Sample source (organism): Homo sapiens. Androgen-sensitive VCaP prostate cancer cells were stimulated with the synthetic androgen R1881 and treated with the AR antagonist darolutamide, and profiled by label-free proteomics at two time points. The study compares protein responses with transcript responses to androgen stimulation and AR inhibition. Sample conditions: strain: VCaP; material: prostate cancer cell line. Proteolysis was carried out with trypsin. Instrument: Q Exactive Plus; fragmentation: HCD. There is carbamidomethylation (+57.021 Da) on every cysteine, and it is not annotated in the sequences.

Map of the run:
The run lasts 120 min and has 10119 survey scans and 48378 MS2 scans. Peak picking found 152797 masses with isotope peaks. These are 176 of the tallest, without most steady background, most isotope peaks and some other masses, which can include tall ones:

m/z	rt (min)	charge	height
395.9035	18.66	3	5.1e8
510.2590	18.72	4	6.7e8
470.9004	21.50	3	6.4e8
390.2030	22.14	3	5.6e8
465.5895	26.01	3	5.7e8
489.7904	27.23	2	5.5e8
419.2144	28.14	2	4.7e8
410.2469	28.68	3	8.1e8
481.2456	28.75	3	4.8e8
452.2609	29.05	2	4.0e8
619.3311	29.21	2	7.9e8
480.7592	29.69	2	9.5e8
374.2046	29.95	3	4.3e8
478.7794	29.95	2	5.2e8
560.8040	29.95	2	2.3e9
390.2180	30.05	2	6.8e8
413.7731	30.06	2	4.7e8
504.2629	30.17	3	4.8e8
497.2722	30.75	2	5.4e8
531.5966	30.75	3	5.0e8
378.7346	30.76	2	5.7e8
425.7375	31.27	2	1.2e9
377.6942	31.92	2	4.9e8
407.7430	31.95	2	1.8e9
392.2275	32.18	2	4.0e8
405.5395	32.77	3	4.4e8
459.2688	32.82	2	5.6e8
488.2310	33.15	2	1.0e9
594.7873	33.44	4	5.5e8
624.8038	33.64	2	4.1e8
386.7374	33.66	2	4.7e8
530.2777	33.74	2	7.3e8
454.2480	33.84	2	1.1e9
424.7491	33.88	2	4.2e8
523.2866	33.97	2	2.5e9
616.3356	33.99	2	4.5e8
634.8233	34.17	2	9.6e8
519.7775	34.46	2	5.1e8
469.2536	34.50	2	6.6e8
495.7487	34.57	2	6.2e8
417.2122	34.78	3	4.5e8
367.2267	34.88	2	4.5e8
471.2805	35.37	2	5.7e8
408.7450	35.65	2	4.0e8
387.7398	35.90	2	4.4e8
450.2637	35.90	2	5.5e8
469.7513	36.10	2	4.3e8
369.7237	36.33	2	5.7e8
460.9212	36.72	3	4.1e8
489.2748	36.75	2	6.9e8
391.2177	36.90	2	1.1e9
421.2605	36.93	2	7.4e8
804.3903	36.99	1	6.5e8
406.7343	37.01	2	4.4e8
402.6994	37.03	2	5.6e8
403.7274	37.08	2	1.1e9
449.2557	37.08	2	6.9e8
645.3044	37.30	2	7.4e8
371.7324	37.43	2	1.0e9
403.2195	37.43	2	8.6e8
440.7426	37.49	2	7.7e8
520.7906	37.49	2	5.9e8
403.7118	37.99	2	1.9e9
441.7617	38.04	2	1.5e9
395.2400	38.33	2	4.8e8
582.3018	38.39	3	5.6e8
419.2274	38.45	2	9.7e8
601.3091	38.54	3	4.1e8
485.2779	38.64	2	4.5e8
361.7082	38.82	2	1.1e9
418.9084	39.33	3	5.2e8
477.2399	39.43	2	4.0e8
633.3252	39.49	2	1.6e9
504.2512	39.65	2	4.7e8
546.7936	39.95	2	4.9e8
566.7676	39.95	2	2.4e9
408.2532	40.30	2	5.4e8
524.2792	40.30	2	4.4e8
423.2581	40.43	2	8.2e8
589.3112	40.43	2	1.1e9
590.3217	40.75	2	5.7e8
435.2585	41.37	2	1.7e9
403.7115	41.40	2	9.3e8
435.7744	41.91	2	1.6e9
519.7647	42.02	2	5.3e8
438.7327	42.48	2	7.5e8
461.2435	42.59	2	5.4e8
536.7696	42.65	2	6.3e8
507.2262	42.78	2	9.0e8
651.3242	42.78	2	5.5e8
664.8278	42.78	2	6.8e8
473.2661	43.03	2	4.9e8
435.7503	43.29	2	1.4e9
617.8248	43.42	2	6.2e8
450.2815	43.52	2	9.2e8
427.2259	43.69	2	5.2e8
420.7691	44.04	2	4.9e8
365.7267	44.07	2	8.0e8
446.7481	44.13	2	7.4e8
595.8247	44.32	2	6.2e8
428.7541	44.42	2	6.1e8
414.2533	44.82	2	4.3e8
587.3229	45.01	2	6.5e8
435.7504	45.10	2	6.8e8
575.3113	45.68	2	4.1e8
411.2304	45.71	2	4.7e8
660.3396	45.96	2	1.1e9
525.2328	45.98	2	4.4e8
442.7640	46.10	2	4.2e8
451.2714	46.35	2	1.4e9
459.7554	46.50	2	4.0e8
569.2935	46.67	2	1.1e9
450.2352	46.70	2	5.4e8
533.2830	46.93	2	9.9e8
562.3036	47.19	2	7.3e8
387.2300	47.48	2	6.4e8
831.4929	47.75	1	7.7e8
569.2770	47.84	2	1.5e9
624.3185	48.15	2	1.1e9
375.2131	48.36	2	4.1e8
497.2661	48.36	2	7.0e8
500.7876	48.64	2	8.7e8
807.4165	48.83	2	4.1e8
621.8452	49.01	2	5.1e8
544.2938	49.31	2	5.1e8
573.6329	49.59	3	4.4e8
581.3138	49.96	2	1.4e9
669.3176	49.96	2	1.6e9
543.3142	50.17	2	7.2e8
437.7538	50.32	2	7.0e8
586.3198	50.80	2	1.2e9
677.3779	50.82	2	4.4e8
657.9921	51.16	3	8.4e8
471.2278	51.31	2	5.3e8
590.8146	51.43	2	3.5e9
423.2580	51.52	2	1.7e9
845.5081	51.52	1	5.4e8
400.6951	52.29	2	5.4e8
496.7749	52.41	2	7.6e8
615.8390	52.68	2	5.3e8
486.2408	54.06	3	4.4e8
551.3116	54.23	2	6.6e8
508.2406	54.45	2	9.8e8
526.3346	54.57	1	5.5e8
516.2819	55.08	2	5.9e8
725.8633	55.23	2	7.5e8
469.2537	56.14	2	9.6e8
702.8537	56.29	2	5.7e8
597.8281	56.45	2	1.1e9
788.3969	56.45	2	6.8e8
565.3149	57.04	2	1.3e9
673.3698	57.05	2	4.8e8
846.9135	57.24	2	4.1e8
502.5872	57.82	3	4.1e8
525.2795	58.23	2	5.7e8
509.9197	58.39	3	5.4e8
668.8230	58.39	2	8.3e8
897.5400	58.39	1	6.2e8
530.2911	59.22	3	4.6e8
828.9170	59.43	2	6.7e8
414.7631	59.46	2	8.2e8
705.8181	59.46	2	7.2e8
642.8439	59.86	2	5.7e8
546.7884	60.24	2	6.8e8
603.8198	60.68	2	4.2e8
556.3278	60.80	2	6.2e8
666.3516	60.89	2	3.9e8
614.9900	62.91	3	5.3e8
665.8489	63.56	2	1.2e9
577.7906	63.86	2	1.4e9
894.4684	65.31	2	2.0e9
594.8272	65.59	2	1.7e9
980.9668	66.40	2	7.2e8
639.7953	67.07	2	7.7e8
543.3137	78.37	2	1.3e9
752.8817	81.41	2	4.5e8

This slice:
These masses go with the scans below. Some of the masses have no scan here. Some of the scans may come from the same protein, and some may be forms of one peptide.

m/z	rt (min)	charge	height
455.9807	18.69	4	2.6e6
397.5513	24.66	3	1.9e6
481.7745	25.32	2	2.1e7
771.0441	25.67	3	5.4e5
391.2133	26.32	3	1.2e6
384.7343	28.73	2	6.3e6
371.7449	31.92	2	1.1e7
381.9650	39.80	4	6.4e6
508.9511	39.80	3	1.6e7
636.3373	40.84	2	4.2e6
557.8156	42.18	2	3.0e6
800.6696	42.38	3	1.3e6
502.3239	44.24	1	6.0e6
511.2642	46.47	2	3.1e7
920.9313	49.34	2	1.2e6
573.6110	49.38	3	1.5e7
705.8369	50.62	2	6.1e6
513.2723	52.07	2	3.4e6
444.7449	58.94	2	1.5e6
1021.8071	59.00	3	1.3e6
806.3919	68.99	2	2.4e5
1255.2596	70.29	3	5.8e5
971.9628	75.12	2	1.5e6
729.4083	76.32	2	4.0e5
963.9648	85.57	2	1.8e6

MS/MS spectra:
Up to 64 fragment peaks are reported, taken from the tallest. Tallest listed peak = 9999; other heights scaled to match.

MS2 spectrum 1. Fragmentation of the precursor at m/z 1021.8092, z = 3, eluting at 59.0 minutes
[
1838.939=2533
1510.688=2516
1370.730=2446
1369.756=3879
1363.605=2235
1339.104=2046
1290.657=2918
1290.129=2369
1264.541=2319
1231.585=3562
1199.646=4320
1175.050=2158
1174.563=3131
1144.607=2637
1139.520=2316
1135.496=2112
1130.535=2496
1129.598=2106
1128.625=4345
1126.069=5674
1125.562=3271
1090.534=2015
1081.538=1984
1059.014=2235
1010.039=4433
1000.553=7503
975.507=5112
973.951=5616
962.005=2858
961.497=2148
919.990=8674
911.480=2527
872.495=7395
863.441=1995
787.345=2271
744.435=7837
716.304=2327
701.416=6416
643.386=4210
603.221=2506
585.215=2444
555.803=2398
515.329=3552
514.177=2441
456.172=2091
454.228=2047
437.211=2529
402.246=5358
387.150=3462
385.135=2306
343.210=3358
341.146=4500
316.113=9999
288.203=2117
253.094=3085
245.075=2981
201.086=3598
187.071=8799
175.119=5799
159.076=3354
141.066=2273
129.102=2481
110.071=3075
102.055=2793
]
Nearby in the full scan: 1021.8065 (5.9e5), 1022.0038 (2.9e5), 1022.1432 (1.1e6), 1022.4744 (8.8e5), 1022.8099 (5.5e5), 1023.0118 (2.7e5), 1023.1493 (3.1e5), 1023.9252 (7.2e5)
Top candidate: unidentified

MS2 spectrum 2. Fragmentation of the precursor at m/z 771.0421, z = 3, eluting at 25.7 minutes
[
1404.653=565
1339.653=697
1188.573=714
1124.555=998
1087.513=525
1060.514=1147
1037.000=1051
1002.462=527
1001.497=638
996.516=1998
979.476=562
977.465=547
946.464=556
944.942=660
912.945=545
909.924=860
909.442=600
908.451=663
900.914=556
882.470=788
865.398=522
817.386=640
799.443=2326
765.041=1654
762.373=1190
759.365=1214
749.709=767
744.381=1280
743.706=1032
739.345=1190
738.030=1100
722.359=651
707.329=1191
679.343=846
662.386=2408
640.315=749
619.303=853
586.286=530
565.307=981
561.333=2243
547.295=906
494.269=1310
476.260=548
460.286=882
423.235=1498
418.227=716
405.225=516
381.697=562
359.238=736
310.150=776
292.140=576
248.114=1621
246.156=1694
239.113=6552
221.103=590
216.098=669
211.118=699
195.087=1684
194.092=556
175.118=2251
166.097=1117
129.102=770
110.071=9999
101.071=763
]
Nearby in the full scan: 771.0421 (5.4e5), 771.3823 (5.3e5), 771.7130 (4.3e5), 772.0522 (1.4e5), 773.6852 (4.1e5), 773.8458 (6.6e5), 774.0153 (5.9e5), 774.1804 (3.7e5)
Top candidate: HTALAANTQSQQNM(ox)HTTTLAR (prob. 0.99)
Identified fragments: Q immonium (101.07), H immonium (110.07), y1 (175.12), a2 (211.12), int(NT) (216.10), b2-H2O (221.10), b2 (239.11), y2 (246.16), b3-H2O (292.14), b3 (310.15), y3 (359.24), b8-H2O++ (381.70), b4-H2O (405.23), b4 (423.24), y4 (460.29), b5-H2O (476.26), b5 (494.27), b6-H2O (547.30), y5 (561.33), b6 (565.31), y10-NH3++ (586.29), y6 (662.39), b7 (679.34), prec-CH4SO+++ (749.71), prec-H2O+++ (765.04), y7 (799.44), y15-NH3++ (865.40), y8-CH4SO (882.47), y16-NH3++ (900.91), b9 (908.45), y16++ (909.44), y17-CH4SO++ (912.95), y17++ (944.94), y8 (946.46), b10-H2O (977.47), y9-CH4SO (996.52), y18++ (1001.50), y19++ (1037.00), y9 (1060.51), y20++ (1087.51), y10 (1188.57)

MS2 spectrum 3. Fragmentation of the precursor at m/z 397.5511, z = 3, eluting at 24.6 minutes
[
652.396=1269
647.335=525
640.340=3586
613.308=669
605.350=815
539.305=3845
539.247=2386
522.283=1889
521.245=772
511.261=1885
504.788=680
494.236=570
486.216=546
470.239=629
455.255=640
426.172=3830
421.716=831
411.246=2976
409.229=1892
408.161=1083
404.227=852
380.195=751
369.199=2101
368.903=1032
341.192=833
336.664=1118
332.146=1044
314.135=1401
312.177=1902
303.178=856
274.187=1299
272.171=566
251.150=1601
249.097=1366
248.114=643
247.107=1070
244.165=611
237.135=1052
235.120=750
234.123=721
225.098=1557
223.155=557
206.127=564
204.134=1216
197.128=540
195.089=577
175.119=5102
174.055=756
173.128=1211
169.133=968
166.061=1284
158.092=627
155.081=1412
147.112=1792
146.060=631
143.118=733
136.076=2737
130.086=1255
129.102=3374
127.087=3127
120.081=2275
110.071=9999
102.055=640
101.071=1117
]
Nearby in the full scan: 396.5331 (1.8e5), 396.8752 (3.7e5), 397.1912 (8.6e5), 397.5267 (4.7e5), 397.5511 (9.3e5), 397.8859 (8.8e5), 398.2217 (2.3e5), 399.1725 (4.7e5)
Top candidate: HSSNLIQHVR (prob. 0.99)
Identified fragments: Q immonium (101.07), H immonium (110.07), y1-NH3 (158.09), y1 (175.12), y3++ (206.13), b2 (225.10), y2 (274.19), b4-H2O (408.16), y3 (411.25), b4 (426.17), b5-H2O (521.25), y4 (539.31)

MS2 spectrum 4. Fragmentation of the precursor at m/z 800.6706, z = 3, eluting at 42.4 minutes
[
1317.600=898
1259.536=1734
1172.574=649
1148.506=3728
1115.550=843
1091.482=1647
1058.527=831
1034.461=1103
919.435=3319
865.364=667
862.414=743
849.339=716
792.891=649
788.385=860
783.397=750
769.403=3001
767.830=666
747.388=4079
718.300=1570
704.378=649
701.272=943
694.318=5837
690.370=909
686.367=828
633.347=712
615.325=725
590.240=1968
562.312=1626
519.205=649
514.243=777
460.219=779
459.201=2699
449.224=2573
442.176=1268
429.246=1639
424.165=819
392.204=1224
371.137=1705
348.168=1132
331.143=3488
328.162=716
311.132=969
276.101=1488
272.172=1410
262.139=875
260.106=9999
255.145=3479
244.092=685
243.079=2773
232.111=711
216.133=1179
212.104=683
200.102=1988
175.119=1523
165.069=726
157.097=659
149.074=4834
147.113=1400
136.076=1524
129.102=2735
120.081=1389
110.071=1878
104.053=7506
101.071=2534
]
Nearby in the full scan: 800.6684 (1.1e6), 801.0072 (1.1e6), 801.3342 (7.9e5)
Top candidate: MQAQMQMQM(ox)QGGDGDGGALGHHV (prob. 0.90) / MQAQMQM(ox)QMQGGDGDGGALGHHV (prob. 0.05)
Identified fragments (top candidate): Q immonium (101.07), M immonium (104.05), H immonium (110.07), int(QA) (200.10), a2 (232.11), b2-NH3 (243.08), y2 (255.15), b2 (260.11), int(QM(ox)) (276.10), int(QAQ) (328.16), b3 (331.14), y3 (392.20), b4-NH3 (442.18), y4 (449.22), b4 (459.20), y10++ (460.22), int(QMQM) (519.21), y5 (562.31), b5 (590.24), y6 (633.35), y7 (690.37), b6-NH3 (701.27), b6 (718.30), y8 (747.39), b7 (849.34), y9 (862.41), y10 (919.44), y11 (1034.46), y12 (1091.48), y13 (1148.51), y14-NH3 (1259.54)

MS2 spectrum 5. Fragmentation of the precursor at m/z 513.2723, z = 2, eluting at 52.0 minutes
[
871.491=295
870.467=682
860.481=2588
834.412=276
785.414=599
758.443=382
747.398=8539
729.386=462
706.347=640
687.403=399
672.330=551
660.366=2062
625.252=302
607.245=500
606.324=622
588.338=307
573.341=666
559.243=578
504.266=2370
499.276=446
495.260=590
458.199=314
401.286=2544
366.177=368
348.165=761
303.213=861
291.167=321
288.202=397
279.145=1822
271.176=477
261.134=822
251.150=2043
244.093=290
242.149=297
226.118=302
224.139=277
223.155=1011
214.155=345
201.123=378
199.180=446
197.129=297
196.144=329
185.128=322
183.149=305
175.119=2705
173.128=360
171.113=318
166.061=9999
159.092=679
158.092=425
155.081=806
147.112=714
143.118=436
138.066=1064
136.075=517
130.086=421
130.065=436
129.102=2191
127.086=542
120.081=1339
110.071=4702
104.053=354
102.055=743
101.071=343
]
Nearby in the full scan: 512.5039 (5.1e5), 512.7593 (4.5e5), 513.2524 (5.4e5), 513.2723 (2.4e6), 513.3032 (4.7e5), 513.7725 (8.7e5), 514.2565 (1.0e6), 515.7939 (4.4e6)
Top candidate: (fo)-HLSSGDLLR (prob. 0.90)
Identified fragments: H immonium (110.07), a1 (138.07), y1-NH3 (158.09), b1 (166.06), int(LS-CO) (173.13), y1 (175.12), int(LS) (201.12), a2 (251.15), b2-H2O (261.13), y2-NH3 (271.18), b2 (279.15), y2 (288.20), b3-H2O (348.17), b3 (366.18), y3 (401.29), prec-H2O++ (504.27), b6-H2O (607.25), b6 (625.25), y6 (660.37), y7-H2O (729.39), y7 (747.40), y8 (860.48)

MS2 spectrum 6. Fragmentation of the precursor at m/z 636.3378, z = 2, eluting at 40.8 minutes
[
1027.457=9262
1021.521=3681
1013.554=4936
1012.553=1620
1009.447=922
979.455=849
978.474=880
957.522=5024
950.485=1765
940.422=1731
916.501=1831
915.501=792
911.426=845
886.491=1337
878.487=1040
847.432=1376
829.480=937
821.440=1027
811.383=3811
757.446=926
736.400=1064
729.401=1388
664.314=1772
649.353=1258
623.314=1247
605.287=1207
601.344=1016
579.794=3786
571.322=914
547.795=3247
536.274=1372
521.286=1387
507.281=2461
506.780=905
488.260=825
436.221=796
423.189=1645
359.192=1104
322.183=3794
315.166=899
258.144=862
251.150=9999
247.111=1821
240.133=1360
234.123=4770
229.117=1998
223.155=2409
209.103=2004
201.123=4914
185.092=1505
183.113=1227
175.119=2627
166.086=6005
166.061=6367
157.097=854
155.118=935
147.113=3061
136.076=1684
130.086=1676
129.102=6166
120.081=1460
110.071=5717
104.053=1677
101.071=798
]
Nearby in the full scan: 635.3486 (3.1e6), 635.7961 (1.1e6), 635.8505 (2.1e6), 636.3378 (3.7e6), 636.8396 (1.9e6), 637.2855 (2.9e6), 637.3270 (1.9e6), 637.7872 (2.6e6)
Top candidate: IHAETALLM(ox)EK (prob. 0.99)
Identified fragments: M immonium (104.05), H immonium (110.07), y1-H2O (129.10), y1-NH3 (130.09), y1 (147.11), a2 (223.16), b2 (251.15), y2-H2O (258.14), b3 (322.18), y3-CH4SO (359.19), y3 (423.19), y4 (536.27), y10-CH4SO++ (547.80), y10++ (579.79), b6 (623.31), y5 (649.35), b7 (736.40), y7-CH4SO (757.45), y7 (821.44), y8-CH4SO (886.49), y8 (950.49), y9-CH4SO (957.52), y9 (1021.52)

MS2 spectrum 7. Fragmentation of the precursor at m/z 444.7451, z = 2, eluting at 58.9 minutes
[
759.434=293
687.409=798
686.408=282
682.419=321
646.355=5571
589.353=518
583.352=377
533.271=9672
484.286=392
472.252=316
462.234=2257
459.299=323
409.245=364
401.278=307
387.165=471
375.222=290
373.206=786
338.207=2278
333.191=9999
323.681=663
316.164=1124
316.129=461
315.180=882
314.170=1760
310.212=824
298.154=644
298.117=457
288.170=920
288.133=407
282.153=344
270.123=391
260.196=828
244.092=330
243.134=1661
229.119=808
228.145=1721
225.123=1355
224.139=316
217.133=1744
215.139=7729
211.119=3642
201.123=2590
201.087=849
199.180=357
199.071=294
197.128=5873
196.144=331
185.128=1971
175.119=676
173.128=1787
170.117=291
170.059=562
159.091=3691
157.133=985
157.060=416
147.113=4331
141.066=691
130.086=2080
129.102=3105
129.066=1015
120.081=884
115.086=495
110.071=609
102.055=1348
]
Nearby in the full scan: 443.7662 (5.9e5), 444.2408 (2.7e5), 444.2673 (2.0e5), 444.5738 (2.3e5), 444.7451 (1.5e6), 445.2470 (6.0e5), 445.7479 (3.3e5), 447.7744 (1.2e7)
Top candidate: ELLAEWK (prob. 0.99)
Identified fragments: a1 (102.06), y1-H2O (129.10), y1-NH3 (130.09), y1 (147.11), int(LA-CO) (157.13), W immonium (159.09), int(LA) (185.13), int(AE) (201.09), a2 (215.14), b2-H2O (225.12), b2 (243.13), int(EW-CO) (288.13), int(EW-H2O) (298.12), int(LAE) (314.17), y2-H2O (315.18), int(EW) (316.13), y2-NH3 (316.16), y5++ (323.68), y2 (333.19), b3-H2O (338.21), int(AEW) (387.17), b4-H2O (409.25), y3 (462.23), y4 (533.27), y5 (646.36), y6 (759.43)

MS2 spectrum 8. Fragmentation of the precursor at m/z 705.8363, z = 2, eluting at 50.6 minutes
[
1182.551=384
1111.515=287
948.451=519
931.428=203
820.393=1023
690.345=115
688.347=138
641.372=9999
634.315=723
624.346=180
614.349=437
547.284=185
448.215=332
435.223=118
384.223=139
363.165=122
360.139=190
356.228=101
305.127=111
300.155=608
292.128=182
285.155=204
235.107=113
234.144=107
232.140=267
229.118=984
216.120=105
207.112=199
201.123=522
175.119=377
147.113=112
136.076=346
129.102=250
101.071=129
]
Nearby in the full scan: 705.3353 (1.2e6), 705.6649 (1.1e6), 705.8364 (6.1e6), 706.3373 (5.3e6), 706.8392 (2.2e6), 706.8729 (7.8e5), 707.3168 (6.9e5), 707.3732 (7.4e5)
Top candidate: VEAYQWSVSEGR (prob. 0.99)
Identified fragments: Q immonium (101.07), Y immonium (136.08), y1 (175.12), a2 (201.12), b2 (229.12), y2 (232.14), b3 (300.16), int(AYQ) (363.17), y4 (448.22), y5 (547.28), y6 (634.32), y7 (820.39), y8-NH3 (931.43), y8 (948.45), y9 (1111.52), y10 (1182.55)

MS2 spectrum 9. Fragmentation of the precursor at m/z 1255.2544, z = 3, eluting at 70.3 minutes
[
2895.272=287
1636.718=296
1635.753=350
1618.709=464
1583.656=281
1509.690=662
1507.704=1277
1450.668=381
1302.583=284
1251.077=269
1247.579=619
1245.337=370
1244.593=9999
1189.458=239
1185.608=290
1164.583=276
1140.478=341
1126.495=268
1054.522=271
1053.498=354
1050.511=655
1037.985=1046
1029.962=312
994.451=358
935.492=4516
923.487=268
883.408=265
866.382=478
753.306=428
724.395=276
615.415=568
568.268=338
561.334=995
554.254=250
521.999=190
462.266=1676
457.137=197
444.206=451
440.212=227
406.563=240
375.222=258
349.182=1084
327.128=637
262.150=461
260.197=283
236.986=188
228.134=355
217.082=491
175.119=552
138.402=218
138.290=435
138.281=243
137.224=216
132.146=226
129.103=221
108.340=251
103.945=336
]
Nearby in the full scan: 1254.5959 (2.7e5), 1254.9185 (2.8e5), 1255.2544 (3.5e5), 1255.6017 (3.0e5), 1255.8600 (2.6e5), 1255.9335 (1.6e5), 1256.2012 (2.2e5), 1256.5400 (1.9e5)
Top candidate: no peptide assigned

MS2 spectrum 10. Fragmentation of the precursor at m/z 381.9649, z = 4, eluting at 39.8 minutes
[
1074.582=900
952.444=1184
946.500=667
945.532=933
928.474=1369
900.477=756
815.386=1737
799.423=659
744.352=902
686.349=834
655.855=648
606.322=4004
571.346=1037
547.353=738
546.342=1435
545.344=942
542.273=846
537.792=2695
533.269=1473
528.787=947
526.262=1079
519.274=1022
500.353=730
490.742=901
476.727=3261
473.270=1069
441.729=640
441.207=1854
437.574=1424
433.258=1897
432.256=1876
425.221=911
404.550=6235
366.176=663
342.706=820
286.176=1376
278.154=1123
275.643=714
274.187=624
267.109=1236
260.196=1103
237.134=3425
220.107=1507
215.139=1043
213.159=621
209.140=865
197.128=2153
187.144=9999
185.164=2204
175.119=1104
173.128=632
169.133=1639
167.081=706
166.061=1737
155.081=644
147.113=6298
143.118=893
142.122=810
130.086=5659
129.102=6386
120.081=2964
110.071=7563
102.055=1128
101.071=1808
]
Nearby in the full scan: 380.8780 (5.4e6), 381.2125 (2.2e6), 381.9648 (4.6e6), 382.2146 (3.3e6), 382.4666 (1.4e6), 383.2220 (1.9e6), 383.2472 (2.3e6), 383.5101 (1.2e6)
Top candidate: TIVHESERLEALK (prob. 0.99)
Identified fragments: E immonium (102.06), H immonium (110.07), y1-H2O (129.10), y1-NH3 (130.09), y1 (147.11), int(IV-CO) (185.16), a2 (187.14), b2-H2O (197.13), int(VH-CO) (209.14), int(IV) (213.16), b2 (215.14), int(VH) (237.13), y2 (260.20), int(HE) (267.11), int(VHE) (366.18), y10+++ (404.55), b4-H2O (433.26), y11+++ (437.57), y8++ (473.27), y9-H2O++ (528.79), y9++ (537.79), y10++ (606.32), y11++ (655.86), y8 (945.53), y9 (1074.58)

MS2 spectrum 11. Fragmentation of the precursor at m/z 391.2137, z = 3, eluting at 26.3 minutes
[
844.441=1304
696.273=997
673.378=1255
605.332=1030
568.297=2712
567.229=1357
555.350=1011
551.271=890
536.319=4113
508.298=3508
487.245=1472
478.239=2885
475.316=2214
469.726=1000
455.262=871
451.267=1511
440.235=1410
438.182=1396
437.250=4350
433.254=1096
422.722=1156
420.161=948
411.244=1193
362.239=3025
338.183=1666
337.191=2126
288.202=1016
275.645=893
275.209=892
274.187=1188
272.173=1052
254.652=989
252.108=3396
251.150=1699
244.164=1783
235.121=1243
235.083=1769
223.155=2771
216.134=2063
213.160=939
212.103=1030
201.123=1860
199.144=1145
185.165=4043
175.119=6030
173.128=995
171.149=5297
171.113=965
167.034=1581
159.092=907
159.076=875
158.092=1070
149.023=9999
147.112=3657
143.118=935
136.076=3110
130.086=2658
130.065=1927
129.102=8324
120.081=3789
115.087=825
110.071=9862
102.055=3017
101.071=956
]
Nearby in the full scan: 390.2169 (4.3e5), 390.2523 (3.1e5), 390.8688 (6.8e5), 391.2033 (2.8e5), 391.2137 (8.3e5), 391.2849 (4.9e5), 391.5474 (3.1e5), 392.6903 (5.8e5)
Top candidate: VVEGNHVVYR (prob. 0.99)
Identified fragments: E immonium (102.06), H immonium (110.07), Y immonium (136.08), y1-NH3 (158.09), a2 (171.15), y1 (175.12), b2 (199.14), y5++ (337.19), y2 (338.18), y7++ (422.72), y3 (437.25), y8-H2O++ (478.24), y8++ (487.25), y4 (536.32), y5 (673.38), y7 (844.44)

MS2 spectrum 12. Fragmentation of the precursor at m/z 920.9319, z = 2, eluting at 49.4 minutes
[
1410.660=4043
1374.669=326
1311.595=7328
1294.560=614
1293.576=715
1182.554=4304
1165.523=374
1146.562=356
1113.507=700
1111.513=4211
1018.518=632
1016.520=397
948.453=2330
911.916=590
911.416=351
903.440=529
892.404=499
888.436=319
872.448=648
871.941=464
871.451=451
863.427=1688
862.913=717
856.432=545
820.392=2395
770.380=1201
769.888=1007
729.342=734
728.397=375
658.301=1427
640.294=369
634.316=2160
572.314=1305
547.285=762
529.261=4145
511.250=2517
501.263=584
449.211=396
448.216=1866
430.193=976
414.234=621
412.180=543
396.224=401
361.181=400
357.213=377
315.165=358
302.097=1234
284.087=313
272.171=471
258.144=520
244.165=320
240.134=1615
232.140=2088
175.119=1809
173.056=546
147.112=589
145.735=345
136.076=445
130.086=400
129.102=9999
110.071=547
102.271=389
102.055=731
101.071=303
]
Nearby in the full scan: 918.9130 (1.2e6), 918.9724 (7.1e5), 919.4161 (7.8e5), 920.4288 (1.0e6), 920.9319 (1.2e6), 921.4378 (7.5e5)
Top candidate: DGEKVEAYQWSVSEGR picked at isotope +1 (prob. 0.99)
Identified fragments: Q immonium (101.07), E immonium (102.06), Y immonium (136.08), b2 (173.06), y1 (175.12), y2 (232.14), int(EK-H2O) (240.13), int(EK) (258.14), b3-H2O (284.09), b3 (302.10), int(GEK) (315.17), int(EKV) (357.21), y3 (361.18), b4-H2O (412.18), int(GEKV) (414.23), b4 (430.19), y4 (448.22), a5 (501.26), b5-H2O (511.25), b5 (529.26), y5 (547.29), y6 (634.32), b6-H2O (640.29), b6 (658.30), b7 (729.34), y13++ (769.89), y7 (820.39), y15++ (862.91), b8 (892.40), prec-H2O++ (911.42), prec-NH3++ (911.92), y8 (948.45), y9 (1111.51), y10-NH3 (1165.52), y10 (1182.55), b11 (1293.58), y11-NH3 (1294.56), y11 (1311.60), y12 (1410.66)

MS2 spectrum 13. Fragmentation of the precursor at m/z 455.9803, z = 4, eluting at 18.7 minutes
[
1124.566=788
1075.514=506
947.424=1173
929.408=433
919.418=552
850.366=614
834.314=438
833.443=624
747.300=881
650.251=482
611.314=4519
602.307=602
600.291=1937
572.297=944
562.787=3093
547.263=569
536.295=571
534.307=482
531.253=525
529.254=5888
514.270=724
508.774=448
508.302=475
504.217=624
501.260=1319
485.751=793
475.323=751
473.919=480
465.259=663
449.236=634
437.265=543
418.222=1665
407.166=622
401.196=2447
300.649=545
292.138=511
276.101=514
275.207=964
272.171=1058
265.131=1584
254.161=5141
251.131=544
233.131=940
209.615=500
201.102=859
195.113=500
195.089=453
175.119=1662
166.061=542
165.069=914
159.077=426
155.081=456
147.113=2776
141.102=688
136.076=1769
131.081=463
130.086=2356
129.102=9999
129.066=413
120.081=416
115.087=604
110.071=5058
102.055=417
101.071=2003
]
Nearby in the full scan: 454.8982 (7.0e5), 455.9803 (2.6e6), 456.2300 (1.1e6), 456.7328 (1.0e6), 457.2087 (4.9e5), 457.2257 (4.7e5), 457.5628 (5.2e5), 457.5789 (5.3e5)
Top candidate: RPM(ox)QAPPGHDQDSLKK (prob. 0.99)
Identified fragments: Q immonium (101.07), H immonium (110.07), y1-H2O (129.10), y1-NH3 (130.09), y1 (147.11), int(PG) (155.08), int(GH) (195.09), int(PP) (195.11), b3++ (201.10), b2 (254.16), b4++ (265.13), y2 (275.21), int(M(ox)Q) (276.10), b5-NH3++ (292.14), b5++ (300.65), b3 (401.20), int(PGHD) (407.17), b4-CH4SO (465.26), y4 (475.32), y8++ (485.75), a4 (501.26), int(PPGHD) (504.22), b4 (529.25), b5-CH4SO (536.30), y10++ (562.79), a5 (572.30), b5 (600.29), y11-H2O++ (602.31), y11++ (611.31), int(PGHDQD) (650.25), y10 (1124.57)

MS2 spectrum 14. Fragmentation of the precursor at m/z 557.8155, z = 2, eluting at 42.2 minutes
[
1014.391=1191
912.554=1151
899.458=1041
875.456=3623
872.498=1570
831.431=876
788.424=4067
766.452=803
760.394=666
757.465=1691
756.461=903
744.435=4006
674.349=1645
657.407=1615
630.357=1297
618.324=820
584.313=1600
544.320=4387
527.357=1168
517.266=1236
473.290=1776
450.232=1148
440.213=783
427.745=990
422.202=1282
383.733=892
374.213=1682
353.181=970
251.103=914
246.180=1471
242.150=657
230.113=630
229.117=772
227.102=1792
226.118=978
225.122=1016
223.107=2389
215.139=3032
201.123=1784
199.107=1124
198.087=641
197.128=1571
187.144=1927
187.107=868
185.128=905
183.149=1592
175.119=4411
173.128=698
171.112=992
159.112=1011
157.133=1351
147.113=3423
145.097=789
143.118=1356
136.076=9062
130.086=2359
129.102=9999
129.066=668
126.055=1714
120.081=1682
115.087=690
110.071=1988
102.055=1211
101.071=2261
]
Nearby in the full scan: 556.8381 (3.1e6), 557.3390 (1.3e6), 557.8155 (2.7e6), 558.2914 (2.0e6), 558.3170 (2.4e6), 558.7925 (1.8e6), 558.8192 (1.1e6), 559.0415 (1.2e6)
Top candidate: ELQSLAVAQR (prob. 0.99)
Identified fragments: Q immonium (101.07), a1 (102.06), y1 (175.12), a2 (215.14), b2-H2O (225.12), int(AVA) (242.15), b3-H2O (353.18), y3 (374.21), y8-H2O++ (427.75), b4-H2O (440.21), y4 (473.29), y5 (544.32), y6 (657.41), y7 (744.44), y8 (872.50)

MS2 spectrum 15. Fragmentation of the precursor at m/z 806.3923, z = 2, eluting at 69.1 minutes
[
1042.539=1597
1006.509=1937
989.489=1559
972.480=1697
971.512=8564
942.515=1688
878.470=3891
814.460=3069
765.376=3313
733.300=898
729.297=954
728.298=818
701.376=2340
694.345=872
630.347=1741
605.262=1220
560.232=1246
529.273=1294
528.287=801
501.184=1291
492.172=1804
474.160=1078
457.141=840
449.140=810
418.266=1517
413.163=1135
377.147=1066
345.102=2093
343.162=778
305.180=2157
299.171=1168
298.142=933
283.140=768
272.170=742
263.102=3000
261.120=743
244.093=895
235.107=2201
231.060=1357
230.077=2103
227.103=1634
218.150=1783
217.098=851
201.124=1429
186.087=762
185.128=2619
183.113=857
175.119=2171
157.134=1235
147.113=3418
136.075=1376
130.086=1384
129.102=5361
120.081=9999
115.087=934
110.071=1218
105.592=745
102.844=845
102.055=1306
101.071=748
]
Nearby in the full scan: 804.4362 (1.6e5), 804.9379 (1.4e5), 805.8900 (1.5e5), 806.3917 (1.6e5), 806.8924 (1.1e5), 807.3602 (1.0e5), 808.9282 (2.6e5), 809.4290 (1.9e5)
Top candidate: FDNDLQLAM(ox)ELSAK picked at isotope +1 (prob. 0.99)
Identified fragments: Q immonium (101.07), E immonium (102.06), F immonium (120.08), y1-H2O (129.10), y1-NH3 (130.09), y1 (147.11), int(LA-CO) (157.13), int(LA) (185.13), y2-NH3 (201.12), y2 (218.15), int(DN) (230.08), a2 (235.11), b2 (263.10), y3 (305.18), int(NDL) (343.16), int(DND) (345.10), b3 (377.15), y4 (418.27), b4-H2O (474.16), b4 (492.17), b5 (605.26), y6-CH4SO (630.35), y6 (694.35), y7 (765.38), y8 (878.47), y9-NH3 (989.49), y9 (1006.51)

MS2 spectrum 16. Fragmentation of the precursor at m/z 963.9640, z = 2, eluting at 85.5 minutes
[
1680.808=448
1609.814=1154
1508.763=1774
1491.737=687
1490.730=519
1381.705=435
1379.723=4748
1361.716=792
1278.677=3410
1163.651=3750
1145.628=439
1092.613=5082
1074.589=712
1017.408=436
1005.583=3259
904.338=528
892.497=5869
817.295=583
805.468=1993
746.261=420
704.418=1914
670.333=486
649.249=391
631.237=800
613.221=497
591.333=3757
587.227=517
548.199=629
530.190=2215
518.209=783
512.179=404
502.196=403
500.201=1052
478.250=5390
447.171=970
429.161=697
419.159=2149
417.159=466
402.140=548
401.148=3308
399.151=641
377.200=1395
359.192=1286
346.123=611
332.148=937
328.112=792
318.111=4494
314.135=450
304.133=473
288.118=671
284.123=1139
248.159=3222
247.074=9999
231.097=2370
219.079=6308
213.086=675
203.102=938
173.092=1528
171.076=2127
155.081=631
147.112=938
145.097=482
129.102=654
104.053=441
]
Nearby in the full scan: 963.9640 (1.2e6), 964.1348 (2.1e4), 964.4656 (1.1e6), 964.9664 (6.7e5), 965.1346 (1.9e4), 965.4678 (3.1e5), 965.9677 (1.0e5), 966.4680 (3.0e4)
Top candidate: DMATETDASLSTLLTETK (prob. 0.99)
Identified fragments: M immonium (104.05), y1-H2O (129.10), int(AT-CO) (145.10), y1 (147.11), int(AT-H2O) (155.08), int(AT) (173.09), int(TE-CO) (203.10), int(TE-H2O) (213.09), a2 (219.08), int(TE) (231.10), b2 (247.07), y2 (248.16), int(TDA) (288.12), int(MAT) (304.13), b3 (318.11), int(ETD-H2O) (328.11), int(ETD) (346.12), y3-H2O (359.19), y3 (377.20), b4-H2O (401.15), int(ETDA) (417.16), b4 (419.16), int(TETD) (447.17), y4 (478.25), b5-H2O (530.19), b5 (548.20), y5 (591.33), b6-H2O (631.24), b6 (649.25), y6 (704.42), b7-H2O (746.26), y7 (805.47), b8-H2O (817.30), y8 (892.50), b9-H2O (904.34), y9 (1005.58), b10-H2O (1017.41), y10 (1092.61), y11-H2O (1145.63), y11 (1163.65), y12 (1278.68), y13-H2O (1361.72), y13 (1379.72), y14-NH3 (1491.74), y14 (1508.76), y15 (1609.81)

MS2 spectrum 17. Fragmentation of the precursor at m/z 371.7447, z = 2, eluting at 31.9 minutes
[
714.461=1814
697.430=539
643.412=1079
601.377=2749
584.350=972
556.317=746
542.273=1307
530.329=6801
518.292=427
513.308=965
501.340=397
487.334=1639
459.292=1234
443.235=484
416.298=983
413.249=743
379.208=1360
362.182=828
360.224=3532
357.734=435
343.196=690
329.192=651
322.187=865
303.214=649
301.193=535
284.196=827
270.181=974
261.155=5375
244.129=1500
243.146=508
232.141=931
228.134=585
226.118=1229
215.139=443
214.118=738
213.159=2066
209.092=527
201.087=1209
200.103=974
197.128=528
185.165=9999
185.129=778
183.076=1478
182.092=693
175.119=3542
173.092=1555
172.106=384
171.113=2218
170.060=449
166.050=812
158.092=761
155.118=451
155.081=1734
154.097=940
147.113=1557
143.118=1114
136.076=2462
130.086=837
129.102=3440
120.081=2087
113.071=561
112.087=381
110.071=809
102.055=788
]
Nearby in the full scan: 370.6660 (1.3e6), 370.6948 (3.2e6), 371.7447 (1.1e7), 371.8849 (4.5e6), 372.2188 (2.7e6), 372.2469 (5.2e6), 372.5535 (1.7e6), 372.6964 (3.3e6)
Top candidate: VIAVVNK (prob. 0.99)
Identified fragments: y1-H2O (129.10), y1-NH3 (130.09), int(AV-CO) (143.12), y1 (147.11), int(AV) (171.11), int(IA) (185.13), a2 (185.17), b2 (213.16), int(VN) (214.12), y2-H2O (243.15), y2-NH3 (244.13), y2 (261.16), int(AVV) (270.18), b3 (284.20), y3-NH3 (343.20), y3 (360.22), y4 (459.29), y5-NH3 (513.31), y5 (530.33), y6 (643.41)

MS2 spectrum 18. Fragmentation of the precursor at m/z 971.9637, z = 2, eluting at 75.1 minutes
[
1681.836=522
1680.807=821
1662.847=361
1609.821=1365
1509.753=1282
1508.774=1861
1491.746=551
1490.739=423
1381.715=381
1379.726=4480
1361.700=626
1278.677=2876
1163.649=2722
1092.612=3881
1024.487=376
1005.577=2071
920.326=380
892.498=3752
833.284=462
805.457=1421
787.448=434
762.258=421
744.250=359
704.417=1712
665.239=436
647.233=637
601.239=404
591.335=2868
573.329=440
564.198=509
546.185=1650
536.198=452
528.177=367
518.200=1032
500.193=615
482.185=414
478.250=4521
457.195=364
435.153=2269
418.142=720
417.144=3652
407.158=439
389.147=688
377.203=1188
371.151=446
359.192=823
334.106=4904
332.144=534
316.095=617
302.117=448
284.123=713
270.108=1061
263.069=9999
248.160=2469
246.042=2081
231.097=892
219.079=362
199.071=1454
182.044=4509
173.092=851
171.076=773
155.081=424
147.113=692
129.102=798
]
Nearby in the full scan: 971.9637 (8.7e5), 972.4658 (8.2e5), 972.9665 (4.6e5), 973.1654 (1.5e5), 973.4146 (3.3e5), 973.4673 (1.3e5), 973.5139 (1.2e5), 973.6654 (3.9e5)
Against scan 16, the neutral mass is about 16.00 Da heavier. Recurring here: that scan's y8, y9, y10, y11, y12, y13, y14 and y15. Shifted by that mass: that scan's b2 to 263.07, b3 to 334.11, b4 to 435.15, b5 to 564.20, b6 to 665.24.
Top candidate: DM(ox)ATETDASLSTLLTETK (prob. 0.99)
Identified fragments: y1-H2O (129.10), y1 (147.11), int(AT-H2O) (155.08), int(AT) (173.09), b2-CH4SO (199.07), int(M(ox)A) (219.08), int(TE) (231.10), y2 (248.16), b2 (263.07), b3-CH4SO (270.11), b3-H2O (316.10), int(TET) (332.14), b3 (334.11), y3-H2O (359.19), y3 (377.20), a4 (407.16), b4-H2O (417.14), b4 (435.15), y4 (478.25), a5 (536.20), b5-H2O (546.19), b5 (564.20), y5-H2O (573.33), y5 (591.34), b6-H2O (647.23), b6 (665.24), y6 (704.42), b7-H2O (762.26), y7-H2O (787.45), y8 (892.50), b9-H2O (920.33), y9 (1005.58), y10 (1092.61), y11 (1163.65), y12 (1278.68), y13 (1379.73), y14-NH3 (1491.75), y14 (1508.77), y15 (1609.82), y16-H2O (1662.85)

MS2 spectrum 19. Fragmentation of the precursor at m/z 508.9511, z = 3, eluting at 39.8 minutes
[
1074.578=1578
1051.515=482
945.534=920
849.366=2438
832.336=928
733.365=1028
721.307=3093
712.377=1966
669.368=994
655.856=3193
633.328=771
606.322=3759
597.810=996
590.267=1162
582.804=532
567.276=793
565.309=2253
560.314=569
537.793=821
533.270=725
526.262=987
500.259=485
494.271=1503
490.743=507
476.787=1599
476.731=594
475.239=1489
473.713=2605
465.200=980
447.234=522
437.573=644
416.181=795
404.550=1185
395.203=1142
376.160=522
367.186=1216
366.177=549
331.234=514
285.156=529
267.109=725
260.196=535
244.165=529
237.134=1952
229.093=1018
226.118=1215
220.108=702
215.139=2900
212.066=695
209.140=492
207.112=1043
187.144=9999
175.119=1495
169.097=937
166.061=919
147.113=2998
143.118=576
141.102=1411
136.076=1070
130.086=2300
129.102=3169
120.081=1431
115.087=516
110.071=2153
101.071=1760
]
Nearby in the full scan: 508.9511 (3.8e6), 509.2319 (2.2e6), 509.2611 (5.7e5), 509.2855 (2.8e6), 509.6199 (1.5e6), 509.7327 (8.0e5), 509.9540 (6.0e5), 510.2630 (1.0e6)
Same neutral mass as scan 10, in a different charge state and at about the same time. The peaks in common include that scan's y2, y8, y9, y9++, y10++, y10+++, y11++ and y11+++.
Top candidate: TIVHESERLEALK (prob. 0.99)
Identified fragments: H immonium (110.07), y1-H2O (129.10), y1-NH3 (130.09), y1 (147.11), a2 (187.14), b2 (215.14), y2 (260.20), y3 (331.23), int(VHE) (366.18), y10+++ (404.55), y11+++ (437.57), y9++ (537.79), b10++ (597.81), y10++ (606.32), b11++ (633.33), y11++ (655.86), y8 (945.53), y9 (1074.58)
Probably co-isolated: APQMDWNR (2+), giving b2 (169.10), y1 (175.12), y3 (475.24), y4 (590.27), y5 (721.31), y6 (849.37)

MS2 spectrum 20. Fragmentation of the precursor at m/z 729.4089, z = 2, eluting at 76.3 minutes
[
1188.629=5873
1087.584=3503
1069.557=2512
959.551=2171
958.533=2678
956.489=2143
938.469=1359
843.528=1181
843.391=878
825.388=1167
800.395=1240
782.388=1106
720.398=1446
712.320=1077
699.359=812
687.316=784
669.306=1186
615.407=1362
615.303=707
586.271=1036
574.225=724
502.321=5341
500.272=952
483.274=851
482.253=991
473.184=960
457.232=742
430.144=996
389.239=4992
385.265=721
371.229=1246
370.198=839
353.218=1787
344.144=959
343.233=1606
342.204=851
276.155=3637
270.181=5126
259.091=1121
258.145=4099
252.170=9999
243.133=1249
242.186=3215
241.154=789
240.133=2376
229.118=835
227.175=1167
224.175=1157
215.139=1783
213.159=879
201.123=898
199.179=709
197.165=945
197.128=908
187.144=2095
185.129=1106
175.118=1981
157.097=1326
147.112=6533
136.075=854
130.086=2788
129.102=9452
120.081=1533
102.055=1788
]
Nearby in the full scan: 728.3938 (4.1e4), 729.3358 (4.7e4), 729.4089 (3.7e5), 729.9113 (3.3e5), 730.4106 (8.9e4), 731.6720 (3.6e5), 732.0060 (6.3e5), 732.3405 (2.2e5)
Top candidate: (fo)-KLTEDDLILLEK (prob. 0.90)
Identified fragments: E immonium (102.06), a1 (129.10), y1-NH3 (130.09), y1 (147.11), b1 (157.10), int(LT-CO) (187.14), int(LT-H2O) (197.13), int(LI-CO) (199.18), int(DL-CO) (201.12), int(LT) (215.14), int(LI) (227.18), int(DL) (229.12), a2 (242.19), int(LE) (243.13), b2-H2O (252.17), y2-H2O (258.15), b2 (270.18), y2 (276.16), int(DLI) (342.20), a3 (343.23), int(DDL) (344.14), b3-H2O (353.22), b3 (371.23), y3 (389.24), int(DDLI) (457.23), int(EDDL) (473.18), b4-H2O (482.25), b4 (500.27), y4 (502.32), b5 (615.30), y5 (615.41), b6-H2O (712.32), prec-H2O++ (720.40), b7-H2O (825.39), y7 (843.53), b8-H2O (938.47), b8 (956.49), y8 (958.53), y9 (1087.58), y10 (1188.63)

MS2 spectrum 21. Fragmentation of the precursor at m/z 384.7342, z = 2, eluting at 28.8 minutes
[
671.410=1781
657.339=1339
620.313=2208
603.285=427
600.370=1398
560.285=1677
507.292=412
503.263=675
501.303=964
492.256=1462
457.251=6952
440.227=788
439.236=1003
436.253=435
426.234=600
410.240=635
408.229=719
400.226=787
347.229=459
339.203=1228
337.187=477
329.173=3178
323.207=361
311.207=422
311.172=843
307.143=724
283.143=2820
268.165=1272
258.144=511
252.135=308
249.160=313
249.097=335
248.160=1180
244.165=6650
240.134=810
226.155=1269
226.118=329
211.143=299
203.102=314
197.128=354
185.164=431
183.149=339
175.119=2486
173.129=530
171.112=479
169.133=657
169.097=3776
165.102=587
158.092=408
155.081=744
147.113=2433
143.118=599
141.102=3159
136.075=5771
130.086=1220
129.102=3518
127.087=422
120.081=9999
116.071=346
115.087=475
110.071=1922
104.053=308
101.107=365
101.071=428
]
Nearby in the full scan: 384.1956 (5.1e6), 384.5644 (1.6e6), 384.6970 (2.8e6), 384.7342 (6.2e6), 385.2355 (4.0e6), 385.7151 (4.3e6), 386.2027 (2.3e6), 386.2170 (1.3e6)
Top candidate: PAVASVPK (prob. 0.99)
Identified fragments: K immonium (101.11), y1-H2O (129.10), y1-NH3 (130.09), a2 (141.10), y1 (147.11), b2 (169.10), y2-H2O (226.16), int(VAS-H2O) (240.13), y2 (244.17), int(VAS) (258.14), b3 (268.17), a4 (311.21), b4 (339.20), b5 (426.23), y5 (501.30), b6-H2O (507.29), y6 (600.37), y7 (671.41)

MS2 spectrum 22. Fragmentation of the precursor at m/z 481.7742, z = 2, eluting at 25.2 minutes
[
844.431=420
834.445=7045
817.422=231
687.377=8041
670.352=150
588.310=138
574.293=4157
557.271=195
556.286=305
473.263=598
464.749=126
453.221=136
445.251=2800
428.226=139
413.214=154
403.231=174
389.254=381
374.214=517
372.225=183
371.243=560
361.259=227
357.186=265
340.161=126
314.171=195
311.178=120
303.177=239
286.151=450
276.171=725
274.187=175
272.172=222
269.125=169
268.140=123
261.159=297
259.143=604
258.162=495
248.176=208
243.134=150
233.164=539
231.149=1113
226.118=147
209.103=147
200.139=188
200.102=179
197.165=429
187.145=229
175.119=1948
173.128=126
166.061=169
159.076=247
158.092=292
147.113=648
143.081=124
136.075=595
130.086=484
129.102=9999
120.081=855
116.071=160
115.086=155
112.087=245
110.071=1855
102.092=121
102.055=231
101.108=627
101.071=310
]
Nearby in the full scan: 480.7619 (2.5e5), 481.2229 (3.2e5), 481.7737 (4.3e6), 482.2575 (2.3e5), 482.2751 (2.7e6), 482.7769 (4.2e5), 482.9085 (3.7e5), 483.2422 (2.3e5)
Top candidate: KFIEAAQR (prob. 0.99)
Identified fragments: Q immonium (101.07), a1 (101.11), E immonium (102.06), R-NH3 immonium (112.09), int(AA-CO) (115.09), F immonium (120.08), int(AA) (143.08), y1-NH3 (158.09), y1 (175.12), int(AQ) (200.10), int(FI-CO) (233.16), int(IE) (243.13), a2 (248.18), b2-H2O (258.16), b2-NH3 (259.14), int(FI) (261.16), b2 (276.17), y2-NH3 (286.15), y2 (303.18), int(IEA) (314.17), y3-NH3 (357.19), a3 (361.26), b3-H2O (371.24), b3-NH3 (372.23), y3 (374.21), b3 (389.25), y4-NH3 (428.23), y4 (445.25), prec-NH3++ (473.26), y5-H2O (556.29), y5-NH3 (557.27), y5 (574.29), y6-NH3 (670.35), y6 (687.38), y7-NH3 (817.42), y7 (834.45)

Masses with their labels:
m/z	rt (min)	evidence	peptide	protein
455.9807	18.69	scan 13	RPM(ox)QAPPGHDQDSLKK	GOPC
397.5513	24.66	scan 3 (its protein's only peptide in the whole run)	HSSNLIQHVR	ZFP37 (rests on one peptide)
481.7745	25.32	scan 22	KFIEAAQR	COPS4
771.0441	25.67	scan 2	HTALAANTQSQQNM(ox)HTTTLAR	WDR7
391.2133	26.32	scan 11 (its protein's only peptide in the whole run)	VVEGNHVVYR	CYTH3 (rests on one peptide)
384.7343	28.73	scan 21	PAVASVPK	USP8
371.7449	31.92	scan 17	VIAVVNK	AFDN
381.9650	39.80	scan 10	TIVHESERLEALK	COPS4
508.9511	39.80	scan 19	TIVHESERLEALK	COPS4
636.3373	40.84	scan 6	IHAETALLM(ox)EK	USP8
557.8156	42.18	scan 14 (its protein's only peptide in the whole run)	ELQSLAVAQR	TMC6 (rests on one peptide)
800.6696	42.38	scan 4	MQAQMQMQM(ox)QGGDGDGGALGHHV (site uncertain)	SEPTIN2
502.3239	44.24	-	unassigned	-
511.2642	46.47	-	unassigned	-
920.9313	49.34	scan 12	DGEKVEAYQWSVSEGR picked at isotope +1	PLAA
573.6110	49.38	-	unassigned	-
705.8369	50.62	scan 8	VEAYQWSVSEGR	PLAA
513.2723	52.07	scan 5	(fo)-HLSSGDLLR	AK3
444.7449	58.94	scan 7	ELLAEWK	POLI
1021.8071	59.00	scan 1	unassigned	-
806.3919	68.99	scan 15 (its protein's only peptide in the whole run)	FDNDLQLAM(ox)ELSAK picked at isotope +1	ANKRD13A (rests on one peptide)
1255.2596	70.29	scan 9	unassigned	-
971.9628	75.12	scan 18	DM(ox)ATETDASLSTLLTETK	TDRKH
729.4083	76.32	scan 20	(fo)-KLTEDDLILLEK	PLAA
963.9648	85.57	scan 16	DMATETDASLSTLLTETK	TDRKH

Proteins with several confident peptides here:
- Scans 6 and 21: 2 peptides of Ubiquitin carboxyl-terminal hydrolase 8 (USP8, P40818). These scans cover residues 2-9 and 465-475 of its 1118 residues.
- Scans 8, 12 and 20: 3 peptides of Phospholipase A-2-activating protein (PLAA, Q9Y263). These scans cover residues 358-373 and 567-578 of its 795 residues.
- Scans 10, 19 and 22: 2 peptides of COP9 signalosome complex subunit 4 (COPS4, Q9BT78). These scans cover residues 200-207 and 215-227 of its 406 residues.